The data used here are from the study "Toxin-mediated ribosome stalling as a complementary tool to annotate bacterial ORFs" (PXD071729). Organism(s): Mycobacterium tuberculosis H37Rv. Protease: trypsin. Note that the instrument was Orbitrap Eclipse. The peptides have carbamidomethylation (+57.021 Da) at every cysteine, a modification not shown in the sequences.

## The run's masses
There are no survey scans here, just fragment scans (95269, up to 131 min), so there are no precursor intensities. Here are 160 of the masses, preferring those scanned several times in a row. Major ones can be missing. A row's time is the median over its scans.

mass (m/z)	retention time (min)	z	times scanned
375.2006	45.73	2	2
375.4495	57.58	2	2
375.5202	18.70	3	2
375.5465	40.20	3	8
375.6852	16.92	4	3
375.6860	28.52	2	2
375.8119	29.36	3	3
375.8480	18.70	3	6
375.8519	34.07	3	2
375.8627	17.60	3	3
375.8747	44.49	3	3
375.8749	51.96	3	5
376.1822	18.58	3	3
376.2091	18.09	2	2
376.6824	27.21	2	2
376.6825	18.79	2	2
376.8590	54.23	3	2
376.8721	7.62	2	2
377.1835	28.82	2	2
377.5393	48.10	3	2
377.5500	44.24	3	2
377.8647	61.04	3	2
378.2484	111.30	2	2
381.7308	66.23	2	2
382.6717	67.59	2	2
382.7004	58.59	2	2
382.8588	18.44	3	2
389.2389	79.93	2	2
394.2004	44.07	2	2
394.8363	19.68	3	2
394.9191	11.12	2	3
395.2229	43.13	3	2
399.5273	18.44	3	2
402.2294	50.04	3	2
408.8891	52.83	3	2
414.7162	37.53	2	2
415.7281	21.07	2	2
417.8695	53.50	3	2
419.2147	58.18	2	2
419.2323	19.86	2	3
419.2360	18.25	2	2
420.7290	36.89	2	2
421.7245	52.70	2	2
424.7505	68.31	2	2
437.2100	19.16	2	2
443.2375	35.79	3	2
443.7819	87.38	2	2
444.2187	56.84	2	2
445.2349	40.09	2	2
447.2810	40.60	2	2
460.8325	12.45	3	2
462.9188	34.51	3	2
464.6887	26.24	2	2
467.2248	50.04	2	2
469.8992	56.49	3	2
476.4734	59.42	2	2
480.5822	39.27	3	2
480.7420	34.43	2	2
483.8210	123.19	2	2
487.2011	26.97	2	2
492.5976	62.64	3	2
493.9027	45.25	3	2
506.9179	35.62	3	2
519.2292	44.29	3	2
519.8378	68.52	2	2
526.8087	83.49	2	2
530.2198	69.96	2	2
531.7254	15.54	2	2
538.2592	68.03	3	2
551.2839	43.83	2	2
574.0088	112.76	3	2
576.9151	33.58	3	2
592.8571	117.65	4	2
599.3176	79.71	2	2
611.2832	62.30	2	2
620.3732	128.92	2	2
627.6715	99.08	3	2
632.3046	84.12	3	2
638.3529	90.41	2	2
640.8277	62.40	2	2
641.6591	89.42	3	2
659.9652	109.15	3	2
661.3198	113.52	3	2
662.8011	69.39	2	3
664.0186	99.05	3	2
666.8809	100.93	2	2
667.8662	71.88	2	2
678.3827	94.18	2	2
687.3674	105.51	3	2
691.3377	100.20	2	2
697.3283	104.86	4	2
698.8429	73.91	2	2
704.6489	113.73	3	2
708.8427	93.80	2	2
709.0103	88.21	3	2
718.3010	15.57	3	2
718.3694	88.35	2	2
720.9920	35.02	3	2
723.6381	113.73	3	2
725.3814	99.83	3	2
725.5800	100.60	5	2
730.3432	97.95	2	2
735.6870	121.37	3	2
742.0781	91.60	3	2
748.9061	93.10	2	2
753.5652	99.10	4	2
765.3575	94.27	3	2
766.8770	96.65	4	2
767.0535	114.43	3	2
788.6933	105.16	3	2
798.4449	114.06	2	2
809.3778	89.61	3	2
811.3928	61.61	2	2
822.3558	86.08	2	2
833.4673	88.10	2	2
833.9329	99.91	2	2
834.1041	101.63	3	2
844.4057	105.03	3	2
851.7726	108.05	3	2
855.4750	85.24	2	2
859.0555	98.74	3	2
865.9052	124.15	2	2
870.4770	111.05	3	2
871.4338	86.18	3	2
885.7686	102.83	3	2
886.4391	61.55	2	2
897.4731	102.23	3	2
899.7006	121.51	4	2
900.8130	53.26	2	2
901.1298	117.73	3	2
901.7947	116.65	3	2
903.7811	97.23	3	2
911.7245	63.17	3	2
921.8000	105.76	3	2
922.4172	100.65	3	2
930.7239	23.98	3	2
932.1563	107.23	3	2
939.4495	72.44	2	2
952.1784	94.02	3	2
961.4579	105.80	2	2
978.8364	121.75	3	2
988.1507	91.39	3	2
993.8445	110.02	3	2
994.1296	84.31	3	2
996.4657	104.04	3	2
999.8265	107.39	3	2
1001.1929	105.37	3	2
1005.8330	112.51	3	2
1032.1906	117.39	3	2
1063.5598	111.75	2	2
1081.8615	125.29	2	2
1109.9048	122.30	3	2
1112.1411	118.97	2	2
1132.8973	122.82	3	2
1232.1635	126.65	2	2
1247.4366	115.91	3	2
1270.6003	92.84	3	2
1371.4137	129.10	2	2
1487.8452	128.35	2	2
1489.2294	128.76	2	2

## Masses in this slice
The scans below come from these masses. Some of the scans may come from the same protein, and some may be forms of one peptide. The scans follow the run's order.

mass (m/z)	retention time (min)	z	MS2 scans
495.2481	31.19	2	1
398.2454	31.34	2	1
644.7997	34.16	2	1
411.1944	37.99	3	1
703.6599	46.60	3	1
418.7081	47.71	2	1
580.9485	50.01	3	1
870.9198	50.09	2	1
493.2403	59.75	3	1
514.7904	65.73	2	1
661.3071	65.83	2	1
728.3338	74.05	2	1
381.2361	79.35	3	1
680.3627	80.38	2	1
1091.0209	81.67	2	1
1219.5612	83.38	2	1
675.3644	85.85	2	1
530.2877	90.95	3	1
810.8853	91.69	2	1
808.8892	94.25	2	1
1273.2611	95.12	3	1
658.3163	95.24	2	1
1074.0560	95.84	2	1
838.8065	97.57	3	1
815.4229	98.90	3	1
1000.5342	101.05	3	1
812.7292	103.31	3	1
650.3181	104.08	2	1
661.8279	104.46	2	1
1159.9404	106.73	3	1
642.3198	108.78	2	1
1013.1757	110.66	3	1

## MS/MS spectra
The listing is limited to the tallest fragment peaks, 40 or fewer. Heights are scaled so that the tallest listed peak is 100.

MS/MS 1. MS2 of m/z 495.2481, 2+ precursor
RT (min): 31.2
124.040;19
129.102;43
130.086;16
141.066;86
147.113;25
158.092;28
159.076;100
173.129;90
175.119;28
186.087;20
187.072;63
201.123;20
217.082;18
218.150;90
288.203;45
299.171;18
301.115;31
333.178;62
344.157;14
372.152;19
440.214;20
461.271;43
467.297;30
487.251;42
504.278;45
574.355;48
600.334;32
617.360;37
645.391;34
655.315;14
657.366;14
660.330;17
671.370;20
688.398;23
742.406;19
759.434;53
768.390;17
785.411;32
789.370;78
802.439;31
Top candidate: TVEEQDIR (high, 99%)
Assigned peaks:
- y(1) +R, 175.119
- y(2) +I, 288.203
- y(5) +EQD, 660.330
- y(6) +E, 789.370
- b(2) +TV, 201.123
- y(1)-NH3, 158.092
- a(2), 173.129

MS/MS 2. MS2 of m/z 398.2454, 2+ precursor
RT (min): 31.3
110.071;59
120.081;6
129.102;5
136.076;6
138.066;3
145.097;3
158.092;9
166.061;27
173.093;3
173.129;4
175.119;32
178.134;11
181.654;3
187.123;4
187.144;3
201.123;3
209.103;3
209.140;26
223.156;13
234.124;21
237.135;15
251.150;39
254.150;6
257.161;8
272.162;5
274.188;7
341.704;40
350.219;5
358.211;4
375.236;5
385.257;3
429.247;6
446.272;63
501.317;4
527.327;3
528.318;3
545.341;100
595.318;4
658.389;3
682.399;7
Top candidate: IHVATVR (high, 99%)
Assigned peaks:
- y(1) +R, 175.119
- y(2) +V, 274.188
- y(3) +T, 375.236
- y(4) +A, 446.272
- y(5) +V, 545.341
- y(6) +H, 682.399
- y(6)^2, 341.704
- b(2) +IH, 251.150
- b(3) +V, 350.219
- y(1)-NH3, 158.092
- y(2)-NH3, 257.161
- y(3)-NH3, 358.211
- y(4)-NH3, 429.247
- y(5)-H2O, 527.327
- y(5)-NH3, 528.318
- a(2), 223.156
- int. AT-CO, 145.097
- int. AT, 173.093
- int. TV-CO, 173.129
- int. TV, 201.123
- int. HV-CO, 209.140
- int. HV, 237.135
- int. VAT-H2O, 254.150
- int. VAT, 272.162
- immonium H, 110.071

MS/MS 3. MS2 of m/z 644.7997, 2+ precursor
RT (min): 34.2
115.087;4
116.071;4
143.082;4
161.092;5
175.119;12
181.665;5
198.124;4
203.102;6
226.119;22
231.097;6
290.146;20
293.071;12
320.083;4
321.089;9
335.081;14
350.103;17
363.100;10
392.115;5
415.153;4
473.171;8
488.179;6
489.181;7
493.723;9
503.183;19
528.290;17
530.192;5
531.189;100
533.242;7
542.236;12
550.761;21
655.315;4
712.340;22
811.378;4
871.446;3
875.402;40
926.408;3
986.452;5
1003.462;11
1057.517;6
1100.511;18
Top candidate: STPQYGIHDDR (high, 99%)
Assigned peaks:
- y(1) +R, 175.119
- y(2) +D, 290.146
- y(4) +HD, 542.236
- y(5) +I, 655.315
- y(6) +G, 712.340
- y(7) +Y, 875.402
- y(8) +Q, 1003.462
- y(9) +P, 1100.511
- y(9)^2, 550.761
- y(8)-NH3^2, 493.723
- a(2), 161.092

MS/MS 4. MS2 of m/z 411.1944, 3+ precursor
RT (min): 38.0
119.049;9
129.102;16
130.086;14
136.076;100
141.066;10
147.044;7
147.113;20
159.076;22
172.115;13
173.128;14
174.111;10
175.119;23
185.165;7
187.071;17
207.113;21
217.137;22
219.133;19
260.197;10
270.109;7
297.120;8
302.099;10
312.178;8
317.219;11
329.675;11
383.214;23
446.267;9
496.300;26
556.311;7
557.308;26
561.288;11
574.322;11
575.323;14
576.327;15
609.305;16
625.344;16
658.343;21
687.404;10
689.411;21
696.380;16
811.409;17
Top candidate: YADADAELAHR (high, 99%)
Assigned peaks:
- y(1) +R, 175.119
- y(2) +H, 312.178
- y(3) +A, 383.214
- y(4) +L, 496.300
- y(5) +E, 625.344
- y(6) +A, 696.380
- y(7) +D, 811.409
- a(2), 207.113
- int. DAD, 302.099
- immonium Y, 136.076

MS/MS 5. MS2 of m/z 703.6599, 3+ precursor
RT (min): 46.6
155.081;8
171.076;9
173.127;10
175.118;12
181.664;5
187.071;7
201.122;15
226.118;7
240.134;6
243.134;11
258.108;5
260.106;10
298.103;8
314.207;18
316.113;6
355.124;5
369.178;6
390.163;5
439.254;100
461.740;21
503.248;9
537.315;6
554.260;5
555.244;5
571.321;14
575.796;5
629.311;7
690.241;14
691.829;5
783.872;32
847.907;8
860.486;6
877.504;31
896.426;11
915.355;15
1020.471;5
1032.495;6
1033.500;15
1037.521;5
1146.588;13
Top candidate: STEPGAPSSMGDDPPRPASPR (fairly high, 90%)
Assigned peaks:
- y(1) +R, 175.118
- y(8), 877.504
- y(8)^2, 439.254
- y(13)^2, 691.829
- y(15)^2 +PS, 783.872
- y(17)^2 +GA, 847.907
- y(18)^2 +P, 896.426
- y(8)-NH3, 860.486
- b(2)-H2O, 171.076
- int. PG, 155.081
- int. PGA, 226.118

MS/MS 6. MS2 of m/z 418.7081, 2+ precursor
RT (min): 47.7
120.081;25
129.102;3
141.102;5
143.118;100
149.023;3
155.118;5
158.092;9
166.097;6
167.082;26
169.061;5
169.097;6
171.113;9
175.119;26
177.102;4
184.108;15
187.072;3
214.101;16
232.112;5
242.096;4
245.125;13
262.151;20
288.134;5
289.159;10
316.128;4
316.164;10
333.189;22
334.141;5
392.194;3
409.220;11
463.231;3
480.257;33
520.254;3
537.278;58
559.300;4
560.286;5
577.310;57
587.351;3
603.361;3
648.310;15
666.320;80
Top candidate: QMPAFSR (high, 99%)
Assigned peaks:
- y(1) +R, 175.119
- y(2) +S, 262.151
- y(3) +F, 409.220
- y(4) +A, 480.257
- y(5) +P, 577.310
- y(5)^2, 289.159
- y(1)-NH3, 158.092
- y(2)-NH3, 245.125
- y(3)-NH3, 392.194
- y(4)-NH3, 463.231
- y(5)-H2O, 559.300
- y(5)-NH3, 560.286
- b(2)-H2O, 242.096
- a(2), 232.112
- int. PAF, 316.164
- immonium F, 120.081

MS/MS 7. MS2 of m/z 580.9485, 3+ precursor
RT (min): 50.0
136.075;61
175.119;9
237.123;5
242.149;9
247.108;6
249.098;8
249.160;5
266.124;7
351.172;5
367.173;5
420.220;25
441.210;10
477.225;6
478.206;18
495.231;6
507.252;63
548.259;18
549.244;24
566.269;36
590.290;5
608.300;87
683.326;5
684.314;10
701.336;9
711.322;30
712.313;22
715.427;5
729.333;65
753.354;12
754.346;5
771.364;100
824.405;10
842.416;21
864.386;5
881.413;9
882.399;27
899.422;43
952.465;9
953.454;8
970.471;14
Top candidate: QHTGAAYLQYTSGSTR (high, 99%)
Assigned peaks:
- y(1) +R, 175.119
- y(4) +GST, 420.220
- y(5) +S, 507.252
- y(6) +T, 608.300
- y(7) +Y, 771.364
- y(8) +Q, 899.422
- b(2) +QH, 266.124
- b(3) +T, 367.173
- b(5) +GA, 495.231
- b(6) +A, 566.269
- b(7) +Y, 729.333
- b(8) +L, 842.416
- b(9) +Q, 970.471
- y(6)-H2O, 590.290
- y(7)-H2O, 753.354
- y(8)-H2O, 881.413
- y(8)-NH3, 882.399
- y(8)-H2O^2, 441.210
- b(2)-NH3, 249.098
- b(5)-H2O, 477.225
- b(5)-NH3, 478.206
- b(6)-H2O, 548.259
- b(6)-NH3, 549.244
- b(7)-H2O, 711.322
- b(8)-H2O, 824.405
- b(9)-H2O, 952.465
- b(9)-NH3, 953.454
- a(7), 701.336
- int. LQ, 242.149
- immonium Y, 136.075

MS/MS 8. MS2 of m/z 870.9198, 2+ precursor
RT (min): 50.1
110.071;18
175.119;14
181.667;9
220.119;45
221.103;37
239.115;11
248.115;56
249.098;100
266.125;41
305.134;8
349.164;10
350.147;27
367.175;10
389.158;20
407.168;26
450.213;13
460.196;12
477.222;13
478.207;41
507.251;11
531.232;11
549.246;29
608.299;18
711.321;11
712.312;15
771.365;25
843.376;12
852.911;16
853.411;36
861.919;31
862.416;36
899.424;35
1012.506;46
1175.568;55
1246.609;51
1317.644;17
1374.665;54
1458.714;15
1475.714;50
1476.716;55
The same neutral mass as scan 7, at another charge and at about the same time. Recurring here: scan 7's b(2), b(3), y(1), y(5), y(6), y(7) and y(8).
Top candidate: QHTGAAYLQYTSGSTR (high, 99%)
Assigned peaks:
- y(1) +R, 175.119
- y(5), 507.251
- y(6) +T, 608.299
- y(7) +Y, 771.365
- y(8) +Q, 899.424
- y(8)^2, 450.213
- y(9) +L, 1012.506
- y(10) +Y, 1175.568
- y(11) +A, 1246.609
- y(12) +A, 1317.644
- y(13) +G, 1374.665
- y(14) +T, 1475.714
- b(2) +QH, 266.125
- b(3) +T, 367.175
- b(2)-H2O, 248.115
- b(2)-NH3, 249.098
- b(3)-H2O, 349.164
- b(3)-NH3, 350.147
- b(4)-NH3, 407.168
- b(5)-H2O, 477.222
- b(5)-NH3, 478.207
- b(6)-NH3, 549.246
- b(7)-H2O, 711.321
- b(7)-NH3, 712.312
- precursor-H2O^2, 861.919
- precursor-NH3^2, 862.416
- int. HT-H2O, 221.103
- int. HT, 239.115
- immonium H, 110.071
- y(14)+i, 1476.716

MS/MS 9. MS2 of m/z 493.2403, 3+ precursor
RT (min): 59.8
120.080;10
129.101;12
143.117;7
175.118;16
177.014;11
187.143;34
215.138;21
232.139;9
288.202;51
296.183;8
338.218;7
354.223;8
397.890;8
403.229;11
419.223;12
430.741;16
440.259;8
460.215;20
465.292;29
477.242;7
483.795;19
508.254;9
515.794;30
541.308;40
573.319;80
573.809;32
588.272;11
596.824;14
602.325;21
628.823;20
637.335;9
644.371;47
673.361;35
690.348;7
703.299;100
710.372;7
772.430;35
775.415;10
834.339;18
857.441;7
Top candidate: RTSDQDMAGLDLR (high, 99%)
Assigned peaks:
- y(1) +R, 175.118
- y(2) +L, 288.202
- y(3) +D, 403.229
- y(6) +AGL, 644.371
- y(7) +M, 775.415
- b(4), 460.215
- b(5) +Q, 588.272
- b(6) +D, 703.299
- b(7) +M, 834.339

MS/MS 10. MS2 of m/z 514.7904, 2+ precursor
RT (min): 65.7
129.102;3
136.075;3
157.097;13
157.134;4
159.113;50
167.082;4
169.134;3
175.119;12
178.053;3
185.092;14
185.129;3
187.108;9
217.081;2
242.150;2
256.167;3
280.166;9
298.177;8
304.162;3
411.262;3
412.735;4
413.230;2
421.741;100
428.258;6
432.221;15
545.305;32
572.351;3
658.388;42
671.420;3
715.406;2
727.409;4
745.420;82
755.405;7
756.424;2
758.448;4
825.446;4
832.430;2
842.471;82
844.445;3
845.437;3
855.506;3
Top candidate: SVPSLLQER (high, 99%)
Assigned peaks:
- y(1) +R, 175.119
- y(2) +E, 304.162
- y(3) +Q, 432.221
- y(4) +L, 545.305
- y(5) +L, 658.388
- y(6) +S, 745.420
- y(7) +P, 842.471
- y(7)^2, 421.741
- b(2) +SV, 187.108
- y(6)-H2O, 727.409
- y(7)-NH3, 825.446
- y(7)-H2O^2, 412.735
- y(7)-NH3^2, 413.230
- a(2), 159.113
- a(3), 256.167
- int. PS-CO, 157.097
- int. PS-H2O, 167.082
- int. PS, 185.092
- int. LQ, 242.150
- int. PSL-H2O, 280.166
- int. PSL, 298.177
- int. PSLL, 411.262

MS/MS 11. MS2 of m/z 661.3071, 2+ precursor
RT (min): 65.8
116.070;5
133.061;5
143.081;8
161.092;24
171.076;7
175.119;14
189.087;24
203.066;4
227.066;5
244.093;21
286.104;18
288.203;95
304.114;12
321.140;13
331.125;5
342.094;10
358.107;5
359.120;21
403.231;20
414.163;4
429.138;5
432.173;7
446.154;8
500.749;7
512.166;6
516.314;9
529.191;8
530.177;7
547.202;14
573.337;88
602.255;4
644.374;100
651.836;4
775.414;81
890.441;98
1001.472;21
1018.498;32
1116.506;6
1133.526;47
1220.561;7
Relative to scan 9, the neutral mass is about 156.10 Da lighter. The peaks in common include scan 9's y(1), y(2), y(3), y(6) and y(7). Shifted by that mass: that scan's b(4) to 304.114 (b(3) here), b(5) to 432.173 (b(4) here), b(6) to 547.202 (b(5) here).
Top candidate: TSDQDMAGLDLR (high, 99%)
Assigned peaks:
- y(1) +R, 175.119
- y(2) +L, 288.203
- y(3) +D, 403.231
- y(4) +L, 516.314
- y(5) +G, 573.337
- y(6) +A, 644.374
- y(7) +M, 775.414
- y(8) +D, 890.441
- y(9) +Q, 1018.498
- y(10) +D, 1133.526
- y(11) +S, 1220.561
- b(2) +TS, 189.087
- b(3) +D, 304.114
- b(4) +Q, 432.173
- b(5) +D, 547.202
- y(9)-NH3, 1001.472
- y(9)-H2O^2, 500.749
- y(10)-NH3, 1116.506
- b(2)-H2O, 171.076
- b(3)-H2O, 286.104
- b(4)-H2O, 414.163
- b(5)-H2O, 529.191
- b(5)-NH3, 530.177
- a(2), 161.092
- int. SD, 203.066
- int. DQ, 244.093
- int. SDQ, 331.125
- int. DQD, 359.120
- int. SDQD, 446.154

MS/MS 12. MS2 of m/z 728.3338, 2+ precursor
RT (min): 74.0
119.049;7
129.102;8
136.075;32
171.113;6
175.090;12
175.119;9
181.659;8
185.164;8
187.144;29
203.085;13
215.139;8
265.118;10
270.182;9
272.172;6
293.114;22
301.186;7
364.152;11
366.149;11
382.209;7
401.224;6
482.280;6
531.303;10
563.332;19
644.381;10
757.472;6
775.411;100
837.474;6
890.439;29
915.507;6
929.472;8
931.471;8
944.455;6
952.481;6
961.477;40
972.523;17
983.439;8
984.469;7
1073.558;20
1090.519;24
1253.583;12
Top candidate: MAYEADPDAFVAR (high, 99%)
Assigned peaks:
- y(1) +R, 175.119
- y(5), 563.332
- y(7) +PD, 775.411
- y(8) +D, 890.439
- y(9) +A, 961.477
- y(10) +E, 1090.519
- y(11) +Y, 1253.583
- b(2) +MA, 203.085
- b(3) +Y, 366.149
- y(9)-NH3, 944.455
- a(2), 175.090
- int. VA, 171.113
- int. YE-CO, 265.118
- int. YE, 293.114
- int. AYE, 364.152
- immonium Y, 136.075

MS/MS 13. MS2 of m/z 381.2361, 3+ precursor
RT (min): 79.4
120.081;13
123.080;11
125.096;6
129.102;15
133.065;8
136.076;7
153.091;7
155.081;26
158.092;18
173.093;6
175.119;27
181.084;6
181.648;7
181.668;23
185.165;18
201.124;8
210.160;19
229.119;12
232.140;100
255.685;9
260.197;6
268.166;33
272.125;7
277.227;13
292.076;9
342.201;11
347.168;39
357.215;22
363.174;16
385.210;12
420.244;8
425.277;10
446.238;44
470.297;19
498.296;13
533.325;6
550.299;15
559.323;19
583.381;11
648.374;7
Top candidate: IKDLLIVDGR (high, 99%)
Assigned peaks:
- y(1) +R, 175.119
- y(2) +G, 232.140
- y(3) +D, 347.168
- y(4) +V, 446.238
- y(5) +I, 559.323
- b(3) +IKD, 357.215
- b(4) +L, 470.297
- b(5) +L, 583.381
- y(1)-NH3, 158.092
- int. DL-CO, 201.124
- int. DL, 229.119
- int. VDG, 272.125
- int. DLL, 342.201
- int. IVDG, 385.210

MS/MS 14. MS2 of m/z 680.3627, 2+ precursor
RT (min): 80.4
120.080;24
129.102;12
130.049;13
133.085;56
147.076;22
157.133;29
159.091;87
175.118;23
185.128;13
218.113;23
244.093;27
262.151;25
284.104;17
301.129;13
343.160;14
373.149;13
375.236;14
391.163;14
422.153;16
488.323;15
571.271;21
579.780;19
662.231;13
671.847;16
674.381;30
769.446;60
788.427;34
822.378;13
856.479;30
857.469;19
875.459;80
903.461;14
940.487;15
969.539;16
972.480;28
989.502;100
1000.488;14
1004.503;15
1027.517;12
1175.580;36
Top candidate: ENFLSPPVVETK (medium, 75%)
Assigned peaks:
- y(7), 769.446
- y(8) +S, 856.479
- b(2) +EN, 244.093
- b(3) +F, 391.163
- y(1)-H2O, 129.102
- b(3)-H2O, 373.149
- precursor-NH3^2, 671.847
- immonium F, 120.080
Apparently also in the isolation window: ALWNSNGELISR, charge 2, m/z 680.35; its peaks: y(1) 175.118, b(2) 185.128, y(2) 262.151, y(3) 375.236, y(4) 488.323, y(6) 674.381, y(7) 788.427, y(8) 875.459, y(9) 989.502, y(10) 1175.580

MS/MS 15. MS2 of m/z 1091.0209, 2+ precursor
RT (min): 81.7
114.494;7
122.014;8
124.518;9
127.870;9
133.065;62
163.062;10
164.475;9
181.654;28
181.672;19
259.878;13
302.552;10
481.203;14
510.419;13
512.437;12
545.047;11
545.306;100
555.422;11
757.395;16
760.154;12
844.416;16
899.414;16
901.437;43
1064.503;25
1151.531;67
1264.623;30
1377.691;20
Top candidate: GTDGSVGTELISYGSPDPSSVR (fairly high, 90%)
Assigned peaks:
- y(5), 545.306
- y(7) +PD, 757.395
- y(8) +S, 844.416
- y(9) +G, 901.437
- y(10) +Y, 1064.503
- y(11) +S, 1151.531
- y(12) +I, 1264.623
- y(13) +L, 1377.691
- b(10)-H2O, 899.414

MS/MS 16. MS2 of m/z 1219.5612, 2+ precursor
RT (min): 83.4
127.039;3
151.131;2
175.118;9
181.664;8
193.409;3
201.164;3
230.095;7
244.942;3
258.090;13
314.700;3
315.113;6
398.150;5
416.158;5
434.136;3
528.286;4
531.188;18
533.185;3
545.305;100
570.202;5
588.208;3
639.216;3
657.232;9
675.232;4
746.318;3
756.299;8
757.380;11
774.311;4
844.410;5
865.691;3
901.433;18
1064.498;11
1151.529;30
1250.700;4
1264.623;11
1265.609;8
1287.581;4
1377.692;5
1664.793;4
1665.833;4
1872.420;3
Against scan 15, this peptide measures about 257.08 Da heavier. Shared peaks include that scan's y(5), y(7), y(8), y(9), y(10), y(11), y(12) and y(13).
Top candidate: PCGTDGSVGTELISYGSPDPSSVR (high, 99%)
Assigned peaks:
- y(1) +R, 175.118
- y(5), 545.305
- y(7) +PD, 757.380
- y(8) +S, 844.410
- y(9) +G, 901.433
- y(10) +Y, 1064.498
- y(11) +S, 1151.529
- y(12) +I, 1264.623
- y(13) +L, 1377.692
- y(16) +GTE, 1664.793
- b(2) +PC, 258.090
- b(3) +G, 315.113
- b(4) +T, 416.158
- b(5) +D, 531.188
- b(6) +G, 588.208
- b(7) +S, 675.232
- b(8) +V, 774.311
- b(13), 1287.581
- b(4)-H2O, 398.150
- b(6)-H2O, 570.202
- b(7)-H2O, 657.232
- b(8)-H2O, 756.299
- a(2), 230.095
- int. CGTD, 434.136

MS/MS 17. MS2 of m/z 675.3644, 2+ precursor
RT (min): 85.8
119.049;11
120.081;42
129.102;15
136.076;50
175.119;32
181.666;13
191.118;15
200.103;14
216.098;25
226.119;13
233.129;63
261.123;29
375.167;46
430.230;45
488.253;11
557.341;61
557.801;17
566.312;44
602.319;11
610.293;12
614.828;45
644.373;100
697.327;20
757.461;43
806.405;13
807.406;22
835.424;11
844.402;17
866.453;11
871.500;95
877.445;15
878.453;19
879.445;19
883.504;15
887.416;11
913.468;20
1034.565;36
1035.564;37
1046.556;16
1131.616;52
Top candidate: FAPYNLSPTAIR (high, 99%)
Assigned peaks:
- y(1) +R, 175.119
- y(5), 557.341
- y(6) +S, 644.373
- y(7) +L, 757.461
- y(8) +N, 871.500
- y(9) +Y, 1034.565
- y(10) +P, 1131.616
- y(10)^2, 566.312
- y(10)-NH3^2, 557.801
- a(2), 191.118
- int. PY-CO, 233.129
- int. PY, 261.123
- int. PYN, 375.167
- int. PYNL, 488.253
- immonium F, 120.081
- immonium Y, 136.076
- y(9)+i, 1035.564

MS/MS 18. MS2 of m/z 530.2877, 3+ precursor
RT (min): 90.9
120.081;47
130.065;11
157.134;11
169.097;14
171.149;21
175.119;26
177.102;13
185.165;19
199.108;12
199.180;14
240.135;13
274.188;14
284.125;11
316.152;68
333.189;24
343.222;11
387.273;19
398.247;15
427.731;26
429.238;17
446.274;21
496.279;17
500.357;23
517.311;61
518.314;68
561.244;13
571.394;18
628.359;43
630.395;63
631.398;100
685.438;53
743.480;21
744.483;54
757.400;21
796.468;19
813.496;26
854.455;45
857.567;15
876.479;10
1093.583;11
Top candidate: LVDPAPAAPEGPWLR (fairly high, 90%)
Assigned peaks:
- y(1) +R, 175.119
- y(5), 628.359
- y(6) +E, 757.400
- y(7) +P, 854.455
- y(7)^2, 427.731
- y(10) +PAA, 1093.583
- b(5), 496.279
- a(2), 185.165
Apparently also in the isolation window: SDLLIALGTR, charge 2, m/z 529.81; its peaks: b(3) 316.152, y(3) 333.189, b(4) 429.238, y(4) 446.274, y(5) 517.311, y(6) 630.395, y(7) 743.480

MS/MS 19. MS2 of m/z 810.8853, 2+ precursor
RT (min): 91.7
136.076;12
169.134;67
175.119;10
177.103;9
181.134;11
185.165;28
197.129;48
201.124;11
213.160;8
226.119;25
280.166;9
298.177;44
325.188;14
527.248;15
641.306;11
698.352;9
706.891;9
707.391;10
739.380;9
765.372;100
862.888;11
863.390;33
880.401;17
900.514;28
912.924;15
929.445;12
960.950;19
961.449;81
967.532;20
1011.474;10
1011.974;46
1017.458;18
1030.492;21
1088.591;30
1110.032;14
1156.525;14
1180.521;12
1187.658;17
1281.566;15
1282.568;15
Top candidate: GFADSLTW(+3.99)SQVYSR (low, 40%)
Assigned peaks:
- y(1) +R, 175.119
- y(6), 739.380
- y(7) +W(+3.99), 929.445
- y(8) +T, 1030.492
- a(2), 177.103
- immonium Y, 136.076

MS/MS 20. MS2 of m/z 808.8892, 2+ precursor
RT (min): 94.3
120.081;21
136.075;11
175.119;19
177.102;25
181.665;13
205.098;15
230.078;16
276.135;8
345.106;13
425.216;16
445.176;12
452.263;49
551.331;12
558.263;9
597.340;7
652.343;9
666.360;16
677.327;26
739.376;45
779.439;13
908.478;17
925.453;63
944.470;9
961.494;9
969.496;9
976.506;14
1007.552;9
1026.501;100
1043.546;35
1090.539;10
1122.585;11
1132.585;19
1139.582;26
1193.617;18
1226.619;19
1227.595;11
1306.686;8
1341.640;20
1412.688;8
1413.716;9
Top candidate: GFADSLTWSQVYSR (high, 99%)
Assigned peaks:
- y(1) +R, 175.119
- y(3) +YS, 425.216
- y(5) +QV, 652.343
- y(6) +S, 739.376
- y(7) +W, 925.453
- y(8) +T, 1026.501
- y(9) +L, 1139.582
- y(10) +S, 1226.619
- y(11) +D, 1341.640
- y(12) +A, 1412.688
- b(2) +GF, 205.098
- b(3) +A, 276.135
- a(2), 177.102
- immonium F, 120.081
- immonium Y, 136.075

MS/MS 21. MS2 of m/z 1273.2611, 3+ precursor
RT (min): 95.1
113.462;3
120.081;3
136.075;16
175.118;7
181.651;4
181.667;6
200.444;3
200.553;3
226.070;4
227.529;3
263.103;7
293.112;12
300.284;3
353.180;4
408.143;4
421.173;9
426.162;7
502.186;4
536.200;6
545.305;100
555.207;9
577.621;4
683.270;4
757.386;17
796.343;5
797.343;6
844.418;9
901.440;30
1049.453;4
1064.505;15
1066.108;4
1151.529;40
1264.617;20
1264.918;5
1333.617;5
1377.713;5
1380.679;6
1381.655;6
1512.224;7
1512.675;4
Relative to scan 16, this peptide measures about 1379.65 Da heavier. The peaks in common include that scan's y(5), y(7), y(8), y(9), y(10), y(11), y(12) and y(13).
Top candidate: FDYEQLTAGQARPCGTDGSVGTELISYGSPDPSSVR (fairly high, 90%)
Assigned peaks:
- y(1) +R, 175.118
- y(5), 545.305
- y(7) +PD, 757.386
- y(8) +S, 844.418
- y(9) +G, 901.440
- y(10) +Y, 1064.505
- y(11) +S, 1151.529
- y(12) +I, 1264.617
- y(13) +L, 1377.713
- b(2) +FD, 263.103
- b(3) +Y, 426.162
- b(4) +E, 555.207
- b(5) +Q, 683.270
- b(6) +L, 796.343
- b(12), 1380.679
- int. YE, 293.112
- int. DYE, 408.143
- int. YEQ, 421.173
- int. DYEQ, 536.200
- immonium F, 120.081
- immonium Y, 136.075

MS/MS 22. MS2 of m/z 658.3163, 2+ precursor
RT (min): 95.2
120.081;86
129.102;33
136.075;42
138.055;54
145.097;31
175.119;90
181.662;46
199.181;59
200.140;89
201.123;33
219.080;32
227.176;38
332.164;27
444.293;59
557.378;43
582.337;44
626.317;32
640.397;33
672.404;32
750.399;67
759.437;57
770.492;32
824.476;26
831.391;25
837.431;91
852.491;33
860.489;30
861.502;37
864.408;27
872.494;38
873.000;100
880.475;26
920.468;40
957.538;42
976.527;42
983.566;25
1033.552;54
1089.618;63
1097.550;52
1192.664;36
Top candidate: AM(+15.99)LM(+15.99)SPMSFLR (high, 99%)
Assigned peaks:
- y(1) +R, 175.119
- y(6), 750.399
- y(7) +S, 837.431
- y(9) +LM(+15.99), 1097.550
- b(2) +AM(+15.99), 219.080
- b(3) +L, 332.164
- y(8)-CH4SO, 920.468
- y(9)-CH4SO, 1033.552
- precursor-CH4SO^2, 626.317
- immonium F, 120.081

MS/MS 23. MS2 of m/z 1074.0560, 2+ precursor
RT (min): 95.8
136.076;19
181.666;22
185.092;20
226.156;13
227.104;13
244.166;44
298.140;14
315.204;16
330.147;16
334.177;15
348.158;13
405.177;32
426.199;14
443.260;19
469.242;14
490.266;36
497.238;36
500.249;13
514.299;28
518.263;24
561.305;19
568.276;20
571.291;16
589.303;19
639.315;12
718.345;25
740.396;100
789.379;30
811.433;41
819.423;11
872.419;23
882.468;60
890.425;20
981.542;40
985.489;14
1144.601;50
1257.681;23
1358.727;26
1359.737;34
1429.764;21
Top candidate: PSYGLAEATLYVAAPEAGAAPK (high, 99%)
Assigned peaks:
- y(2) +PK, 244.166
- y(3) +A, 315.204
- y(5) +GA, 443.260
- y(6) +A, 514.299
- y(8) +PE, 740.396
- y(9) +A, 811.433
- y(10) +A, 882.468
- y(11) +V, 981.542
- y(12) +Y, 1144.601
- y(13) +L, 1257.681
- y(14) +T, 1358.727
- y(15) +A, 1429.764
- b(2) +PS, 185.092
- b(3) +Y, 348.158
- b(4) +G, 405.177
- b(5) +L, 518.263
- b(6) +A, 589.303
- b(7) +E, 718.345
- b(8) +A, 789.379
- b(9) +T, 890.425
- y(2)-H2O, 226.156
- b(3)-H2O, 330.147
- b(5)-H2O, 500.249
- b(6)-H2O, 571.291
- b(9)-H2O, 872.419
- b(10)-H2O, 985.489
- a(5), 490.266
- a(6), 561.305
- int. PE, 227.104
- int. APE, 298.140
- int. YGL, 334.177
- int. PEAGA, 426.199
- int. PEAGAA, 497.238
- immonium Y, 136.076
- y(14)+i, 1359.737

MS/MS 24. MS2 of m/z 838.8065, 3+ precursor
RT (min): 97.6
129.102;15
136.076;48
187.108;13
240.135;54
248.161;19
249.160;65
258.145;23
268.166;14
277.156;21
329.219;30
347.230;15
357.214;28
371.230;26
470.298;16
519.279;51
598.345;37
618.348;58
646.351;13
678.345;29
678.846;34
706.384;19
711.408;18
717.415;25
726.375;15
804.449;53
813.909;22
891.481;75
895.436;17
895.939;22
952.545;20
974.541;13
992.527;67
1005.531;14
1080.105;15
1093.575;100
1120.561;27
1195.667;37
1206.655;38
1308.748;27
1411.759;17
Top candidate: VSAVLQDSKPVAILTTSSVVGDVTK (high, 99%)
Assigned peaks:
- y(2) +TK, 248.161
- y(3) +V, 347.230
- y(5) +GD, 519.279
- y(6) +V, 618.348
- y(7) +V, 717.415
- y(8) +S, 804.449
- y(9) +S, 891.481
- y(10) +T, 992.527
- y(11) +T, 1093.575
- y(12) +L, 1206.655
- b(2) +VS, 187.108
- b(3) +A, 258.145
- b(4) +V, 357.214
- b(5) +L, 470.298
- b(12), 1195.667
- b(13) +I, 1308.748
- y(1)-H2O, 129.102
- y(3)-H2O, 329.219
- b(3)-H2O, 240.135
- int. PVA, 268.166
- int. SAVL, 371.230

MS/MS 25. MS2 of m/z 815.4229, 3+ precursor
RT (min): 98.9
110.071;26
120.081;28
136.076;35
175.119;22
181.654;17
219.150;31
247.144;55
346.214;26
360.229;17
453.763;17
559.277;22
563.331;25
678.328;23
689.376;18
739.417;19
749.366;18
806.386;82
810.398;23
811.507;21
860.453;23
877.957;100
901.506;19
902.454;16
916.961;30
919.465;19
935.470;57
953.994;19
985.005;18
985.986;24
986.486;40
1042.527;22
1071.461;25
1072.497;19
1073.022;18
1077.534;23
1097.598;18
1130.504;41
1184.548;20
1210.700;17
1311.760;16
Top candidate: FVLIGTM(+15.99)NPEEGELRPQLLDR with an M+1 precursor (very low, 25%) or FVLIGTM(+15.99)N(+0.98)PEEGELRPQLLDR (very low, 15%)
Assigned peaks for the leading candidate:
- y(1) +R, 175.119
- y(17)^2, 985.986
- y(18)^2 +I, 1042.527
- b(2) +FV, 247.144
- b(3) +L, 360.229
- a(2), 219.150
- immonium F, 120.081
- y(17)^2+i, 986.486

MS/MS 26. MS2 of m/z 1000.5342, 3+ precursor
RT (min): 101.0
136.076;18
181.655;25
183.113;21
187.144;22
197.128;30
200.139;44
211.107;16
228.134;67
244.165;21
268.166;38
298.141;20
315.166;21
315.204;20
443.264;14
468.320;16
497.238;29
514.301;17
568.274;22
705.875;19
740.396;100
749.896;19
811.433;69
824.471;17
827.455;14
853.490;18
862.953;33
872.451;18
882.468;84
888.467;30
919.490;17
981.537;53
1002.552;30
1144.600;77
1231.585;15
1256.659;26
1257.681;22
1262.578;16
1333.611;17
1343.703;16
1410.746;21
Relative to scan 23, this peptide measures about 852.48 Da heavier. Shared peaks include that scan's y(3), y(5), y(6), y(8), y(9), y(10), y(11) and y(12).
Top candidate: NLSPTAIRPSYGLAEATLYVAAPEAGAAPK (fairly high, 90%)
Assigned peaks:
- y(2) +PK, 244.165
- y(3) +A, 315.204
- y(5) +GA, 443.264
- y(6) +A, 514.301
- y(8) +PE, 740.396
- y(9) +A, 811.433
- y(10) +A, 882.468
- y(11) +V, 981.537
- y(12) +Y, 1144.600
- b(2) +NL, 228.134
- b(3) +S, 315.166
- b(8), 853.490
- b(2)-NH3, 211.107
- b(3)-NH3, 298.141
- b(17)-H2O^2, 862.953
- b(18)-H2O^2, 919.490
- a(2), 200.139
- int. PEAGAA, 497.238
- immonium Y, 136.076

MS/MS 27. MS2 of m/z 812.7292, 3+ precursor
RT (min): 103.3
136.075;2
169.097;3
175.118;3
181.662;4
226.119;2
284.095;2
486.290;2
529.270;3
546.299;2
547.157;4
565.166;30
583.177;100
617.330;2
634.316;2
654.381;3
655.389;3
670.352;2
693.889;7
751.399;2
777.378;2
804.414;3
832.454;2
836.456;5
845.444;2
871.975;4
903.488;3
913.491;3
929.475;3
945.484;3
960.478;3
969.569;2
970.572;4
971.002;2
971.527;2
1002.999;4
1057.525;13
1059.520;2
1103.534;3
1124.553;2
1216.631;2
Top candidate: TSDQDM(+15.99)AGLDLRDVVGIVSGSER (high, 99%)
Assigned peaks:
- y(1) +R, 175.118
- y(6), 634.316
- y(8) +GI, 804.414
- y(9) +V, 903.488
- y(13)^2, 693.889
- y(14)^2 +D, 751.399
- y(16)^2 +GL, 836.456
- y(17)^2 +A, 871.975
- y(18)^2 +M(+15.99), 945.484
- y(19)^2 +D, 1002.999
- y(21)^2 +DQ, 1124.553
- y(18)-CH4SO^2, 913.491
- y(19)-CH4SO^2, 971.002
Apparently also in the isolation window: DGTCVLVIAPAPALPDDLATAAQR, charge 3, m/z 812.43; its peaks: y(5) 546.299, y(8) 845.444, b(9) 929.475, y(9) 960.478, y(10) 1057.525

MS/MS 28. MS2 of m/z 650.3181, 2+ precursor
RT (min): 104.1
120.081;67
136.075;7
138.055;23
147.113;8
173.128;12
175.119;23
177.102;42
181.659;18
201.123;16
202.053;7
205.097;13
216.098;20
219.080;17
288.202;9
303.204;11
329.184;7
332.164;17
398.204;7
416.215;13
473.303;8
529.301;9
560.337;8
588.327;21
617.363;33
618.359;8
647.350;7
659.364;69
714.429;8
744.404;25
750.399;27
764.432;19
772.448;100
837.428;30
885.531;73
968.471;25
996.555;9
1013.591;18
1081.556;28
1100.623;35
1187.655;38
Compared with scan 22, this peptide measures about 16.00 Da lighter. Shared peaks include scan 22's b(2), b(3), y(1), y(6) and y(7). Moved by the same mass: that scan's y(9) to 1081.556.
Top candidate: AM(+15.99)LMSPMSFLR (high, 99%)
Assigned peaks:
- y(1) +R, 175.119
- y(2) +L, 288.202
- y(6), 750.399
- y(7) +S, 837.428
- y(8) +M, 968.471
- y(9) +L, 1081.556
- b(2) +AM(+15.99), 219.080
- b(3) +L, 332.164
- immonium F, 120.081
Apparently also in the isolation window: ISSQLLANWLR, charge 2, m/z 650.87; its peaks: b(2) 201.123, b(4) 416.215, b(5) 529.301, y(4) 588.327, y(5) 659.364, y(6) 772.448, y(7) 885.531, y(8) 1013.591, y(9) 1100.623, y(10) 1187.655

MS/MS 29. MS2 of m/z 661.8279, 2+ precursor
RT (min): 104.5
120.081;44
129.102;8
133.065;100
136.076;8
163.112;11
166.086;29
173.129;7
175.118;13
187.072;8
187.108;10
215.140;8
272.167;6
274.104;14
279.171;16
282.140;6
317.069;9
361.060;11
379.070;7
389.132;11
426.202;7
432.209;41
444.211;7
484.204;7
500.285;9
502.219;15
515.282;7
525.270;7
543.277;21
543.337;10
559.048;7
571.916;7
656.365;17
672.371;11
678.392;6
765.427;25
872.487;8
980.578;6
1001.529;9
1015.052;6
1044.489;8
Top candidate: TGDLGVISDGELF (high, 99%)
Assigned peaks:
- y(1) +F, 166.086
- y(2) +L, 279.171
- b(3) +TGD, 274.104
- b(5) +LG, 444.211
- b(6) +V, 543.277
- b(7) +I, 656.365
- b(11), 1044.489
- b(5)-H2O, 426.202
- b(6)-H2O, 525.270
- a(6), 515.282
- int. SDGE, 389.132
- immonium F, 120.081

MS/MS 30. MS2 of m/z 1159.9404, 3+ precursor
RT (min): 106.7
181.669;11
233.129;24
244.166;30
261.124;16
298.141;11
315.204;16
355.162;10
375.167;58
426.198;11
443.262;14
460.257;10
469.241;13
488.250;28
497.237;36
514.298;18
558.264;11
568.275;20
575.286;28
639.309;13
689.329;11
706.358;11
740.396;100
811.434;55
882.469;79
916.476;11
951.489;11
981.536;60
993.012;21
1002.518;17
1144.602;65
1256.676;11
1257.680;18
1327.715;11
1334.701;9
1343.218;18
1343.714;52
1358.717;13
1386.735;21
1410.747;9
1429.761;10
Relative to scan 26, this peptide measures about 478.22 Da heavier. Shared peaks include that scan's y(3), y(5), y(6), y(8), y(9), y(10), y(11) and y(12). Shifted by that mass: that scan's b(2) to 706.358 (b(6) here).
Top candidate: FAPYNLSPTAIRPSYGLAEATLYVAAPEAGAAPK (fairly high, 90%)
Assigned peaks:
- y(2) +PK, 244.166
- y(3) +A, 315.204
- y(5) +GA, 443.262
- y(6) +A, 514.298
- y(8) +PE, 740.396
- y(9) +A, 811.434
- y(10) +A, 882.469
- y(11) +V, 981.536
- y(12) +Y, 1144.602
- y(13) +L, 1257.680
- y(15) +AT, 1429.761
- y(27)^2, 1343.218
- y(28)^2 +S, 1386.735
- b(6), 706.358
- y(27)-NH3^2, 1334.701
- b(6)-NH3, 689.329
- b(13)-H2O, 1410.747
- b(17)-NH3^2, 916.476
- int. PY-CO, 233.129
- int. PY, 261.124
- int. APE, 298.141
- int. PEAG, 355.162
- int. PYN, 375.167
- int. PEAGA, 426.198
- int. PYNL, 488.250
- int. PEAGAA, 497.237
- int. PYNLS, 575.286
- y(27)^2+i, 1343.714

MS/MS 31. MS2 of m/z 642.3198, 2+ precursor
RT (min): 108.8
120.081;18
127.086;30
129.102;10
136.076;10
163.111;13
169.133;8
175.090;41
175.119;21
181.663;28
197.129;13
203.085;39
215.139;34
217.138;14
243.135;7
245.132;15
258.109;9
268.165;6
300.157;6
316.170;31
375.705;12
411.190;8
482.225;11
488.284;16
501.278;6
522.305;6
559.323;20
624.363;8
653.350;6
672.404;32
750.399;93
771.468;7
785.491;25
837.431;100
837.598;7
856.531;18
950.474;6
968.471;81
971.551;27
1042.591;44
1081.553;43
Against scan 28, the neutral mass is about 16.00 Da lighter. Recurring here: scan 28's y(1), y(6), y(7), y(8) and y(9). Shifted by that mass: scan 28's b(2) to 203.085, b(3) to 316.170.
Top candidate: AMLMSPMSFLR (high, 99%)
Assigned peaks:
- y(1) +R, 175.119
- y(4) +SFL, 522.305
- y(5) +M, 653.350
- y(6) +P, 750.399
- y(6)^2, 375.705
- y(7) +S, 837.431
- y(8) +M, 968.471
- y(9) +L, 1081.553
- b(2) +AM, 203.085
- b(3) +L, 316.170
- a(2), 175.090
- int. ML-CO, 217.138
- int. ML, 245.132
- immonium F, 120.081
Apparently also in the isolation window: EIADALLAALER, charge 2, m/z 642.86; its peaks: b(2) 243.135, y(4) 488.284, y(5) 559.323, y(6) 672.404, y(7) 785.491, y(8) 856.531, y(9) 971.551, y(10) 1042.591

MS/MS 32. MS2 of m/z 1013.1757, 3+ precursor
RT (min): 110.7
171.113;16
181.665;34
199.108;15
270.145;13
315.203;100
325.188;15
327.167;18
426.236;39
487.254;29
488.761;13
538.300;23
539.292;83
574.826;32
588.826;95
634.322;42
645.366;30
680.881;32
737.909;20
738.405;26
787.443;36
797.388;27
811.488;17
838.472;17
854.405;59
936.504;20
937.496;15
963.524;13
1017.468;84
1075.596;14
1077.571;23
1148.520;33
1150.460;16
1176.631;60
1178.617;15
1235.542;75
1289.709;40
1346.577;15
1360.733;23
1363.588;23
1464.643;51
Top candidate: TPAGVIVSHTNVIANVTQSMYGYFGDPAK (high, 99%)
Assigned peaks:
- y(3) +PAK, 315.203
- y(5) +GD, 487.254
- y(6) +F, 634.322
- y(7) +Y, 797.388
- y(8) +G, 854.405
- y(9) +Y, 1017.468
- y(10) +M, 1148.520
- y(11) +S, 1235.542
- y(12) +Q, 1363.588
- y(13) +T, 1464.643
- b(2) +TP, 199.108
- b(3) +A, 270.145
- b(4) +G, 327.167
- b(5) +V, 426.236
- b(10), 963.524
- b(11) +N, 1077.571
- b(11)^2, 539.292
- b(12) +V, 1176.631
- b(12)^2, 588.826
- b(13) +I, 1289.709
- b(13)^2, 645.366
- b(14) +A, 1360.733
- b(14)^2, 680.881
- b(15)^2 +N, 737.909
- b(16)^2 +V, 787.443
- y(12)-NH3, 1346.577
- b(19)-H2O^2, 936.504
- a(2), 171.113
- int. PAGV, 325.188
- b(15)^2+i, 738.405

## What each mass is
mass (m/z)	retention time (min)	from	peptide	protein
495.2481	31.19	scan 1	TVEEQDIR	Rv2850c
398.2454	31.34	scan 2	IHVATVR	fadD26
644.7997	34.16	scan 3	STPQYGIHDDR	fadD26
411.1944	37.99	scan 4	YADADAELAHR	Rv2850c
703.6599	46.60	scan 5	STEPGAPSSMGDDPPRPASPR	Rv2850c
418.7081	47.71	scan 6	QMPAFSR	fadD26
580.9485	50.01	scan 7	QHTGAAYLQYTSGSTR	fadD26
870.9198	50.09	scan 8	QHTGAAYLQYTSGSTR	fadD26
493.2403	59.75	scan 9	RTSDQDMAGLDLR	fadD26
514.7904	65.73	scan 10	SVPSLLQER	fadD26
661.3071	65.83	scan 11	TSDQDMAGLDLR	fadD26
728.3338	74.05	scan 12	MAYEADPDAFVAR	Rv2850c
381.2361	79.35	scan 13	IKDLLIVDGR	fadD26
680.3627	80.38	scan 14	ENFLSPPVVETK (uncertain)	Possible conserved transmembrane protein (I6Y3V3), if the peptide is right
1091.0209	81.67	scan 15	GTDGSVGTELISYGSPDPSSVR	fadD26
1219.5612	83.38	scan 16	PCGTDGSVGTELISYGSPDPSSVR	fadD26
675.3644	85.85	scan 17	FAPYNLSPTAIR	fadD26
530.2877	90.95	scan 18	LVDPAPAAPEGPWLR	fadD26
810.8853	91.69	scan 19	GFADSLTW(+3.99)SQVYSR (only a guess)	fadD26, if the peptide is right
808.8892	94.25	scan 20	GFADSLTWSQVYSR	fadD26
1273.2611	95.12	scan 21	FDYEQLTAGQARPCGTDGSVGTELISYGSPDPSSVR	fadD26
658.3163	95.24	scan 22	AM(+15.99)LM(+15.99)SPMSFLR	fadD26
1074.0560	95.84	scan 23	PSYGLAEATLYVAAPEAGAAPK	fadD26
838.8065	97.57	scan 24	VSAVLQDSKPVAILTTSSVVGDVTK	fadD26
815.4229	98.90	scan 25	FVLIGTM(+15.99)NPEEGELRPQLLDR with an M+1 precursor (only a guess)	Rv2850c, if the peptide is right
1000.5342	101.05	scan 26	NLSPTAIRPSYGLAEATLYVAAPEAGAAPK	fadD26
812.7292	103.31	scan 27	TSDQDM(+15.99)AGLDLRDVVGIVSGSER	fadD26
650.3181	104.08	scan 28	AM(+15.99)LMSPMSFLR	fadD26
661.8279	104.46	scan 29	TGDLGVISDGELF	fadD26
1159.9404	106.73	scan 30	FAPYNLSPTAIRPSYGLAEATLYVAAPEAGAAPK	fadD26
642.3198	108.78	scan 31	AMLMSPMSFLR	fadD26
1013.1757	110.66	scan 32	TPAGVIVSHTNVIANVTQSMYGYFGDPAK	fadD26

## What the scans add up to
- Scans 1, 4, 5 and 12: 4 peptides of Uncharacterized protein Rv2850c (Rv2850c, P9WPR3). These scans cover residues 189-212, 266-273 and 336-356 of its 629 residues. Scan 25 may belong here too.
- Scans 2, 3, 6, 7, 8, 9, 10, 11, 13, 15, 16, 17, 18, 20, 21, 22, 23, 24, 26, 27, 28, 29, 30, 31 and 32: 22 peptides of Long-chain-fatty-acid--AMP ligase FadD26 (fadD26, P9WQ43). These scans cover residues 7-15, 36-49, 95-130, 156-207, 239-249, 279-309, 315-348, 352-387, 431-458 and 463-472 of its 583 residues. Scan 19 may belong here too.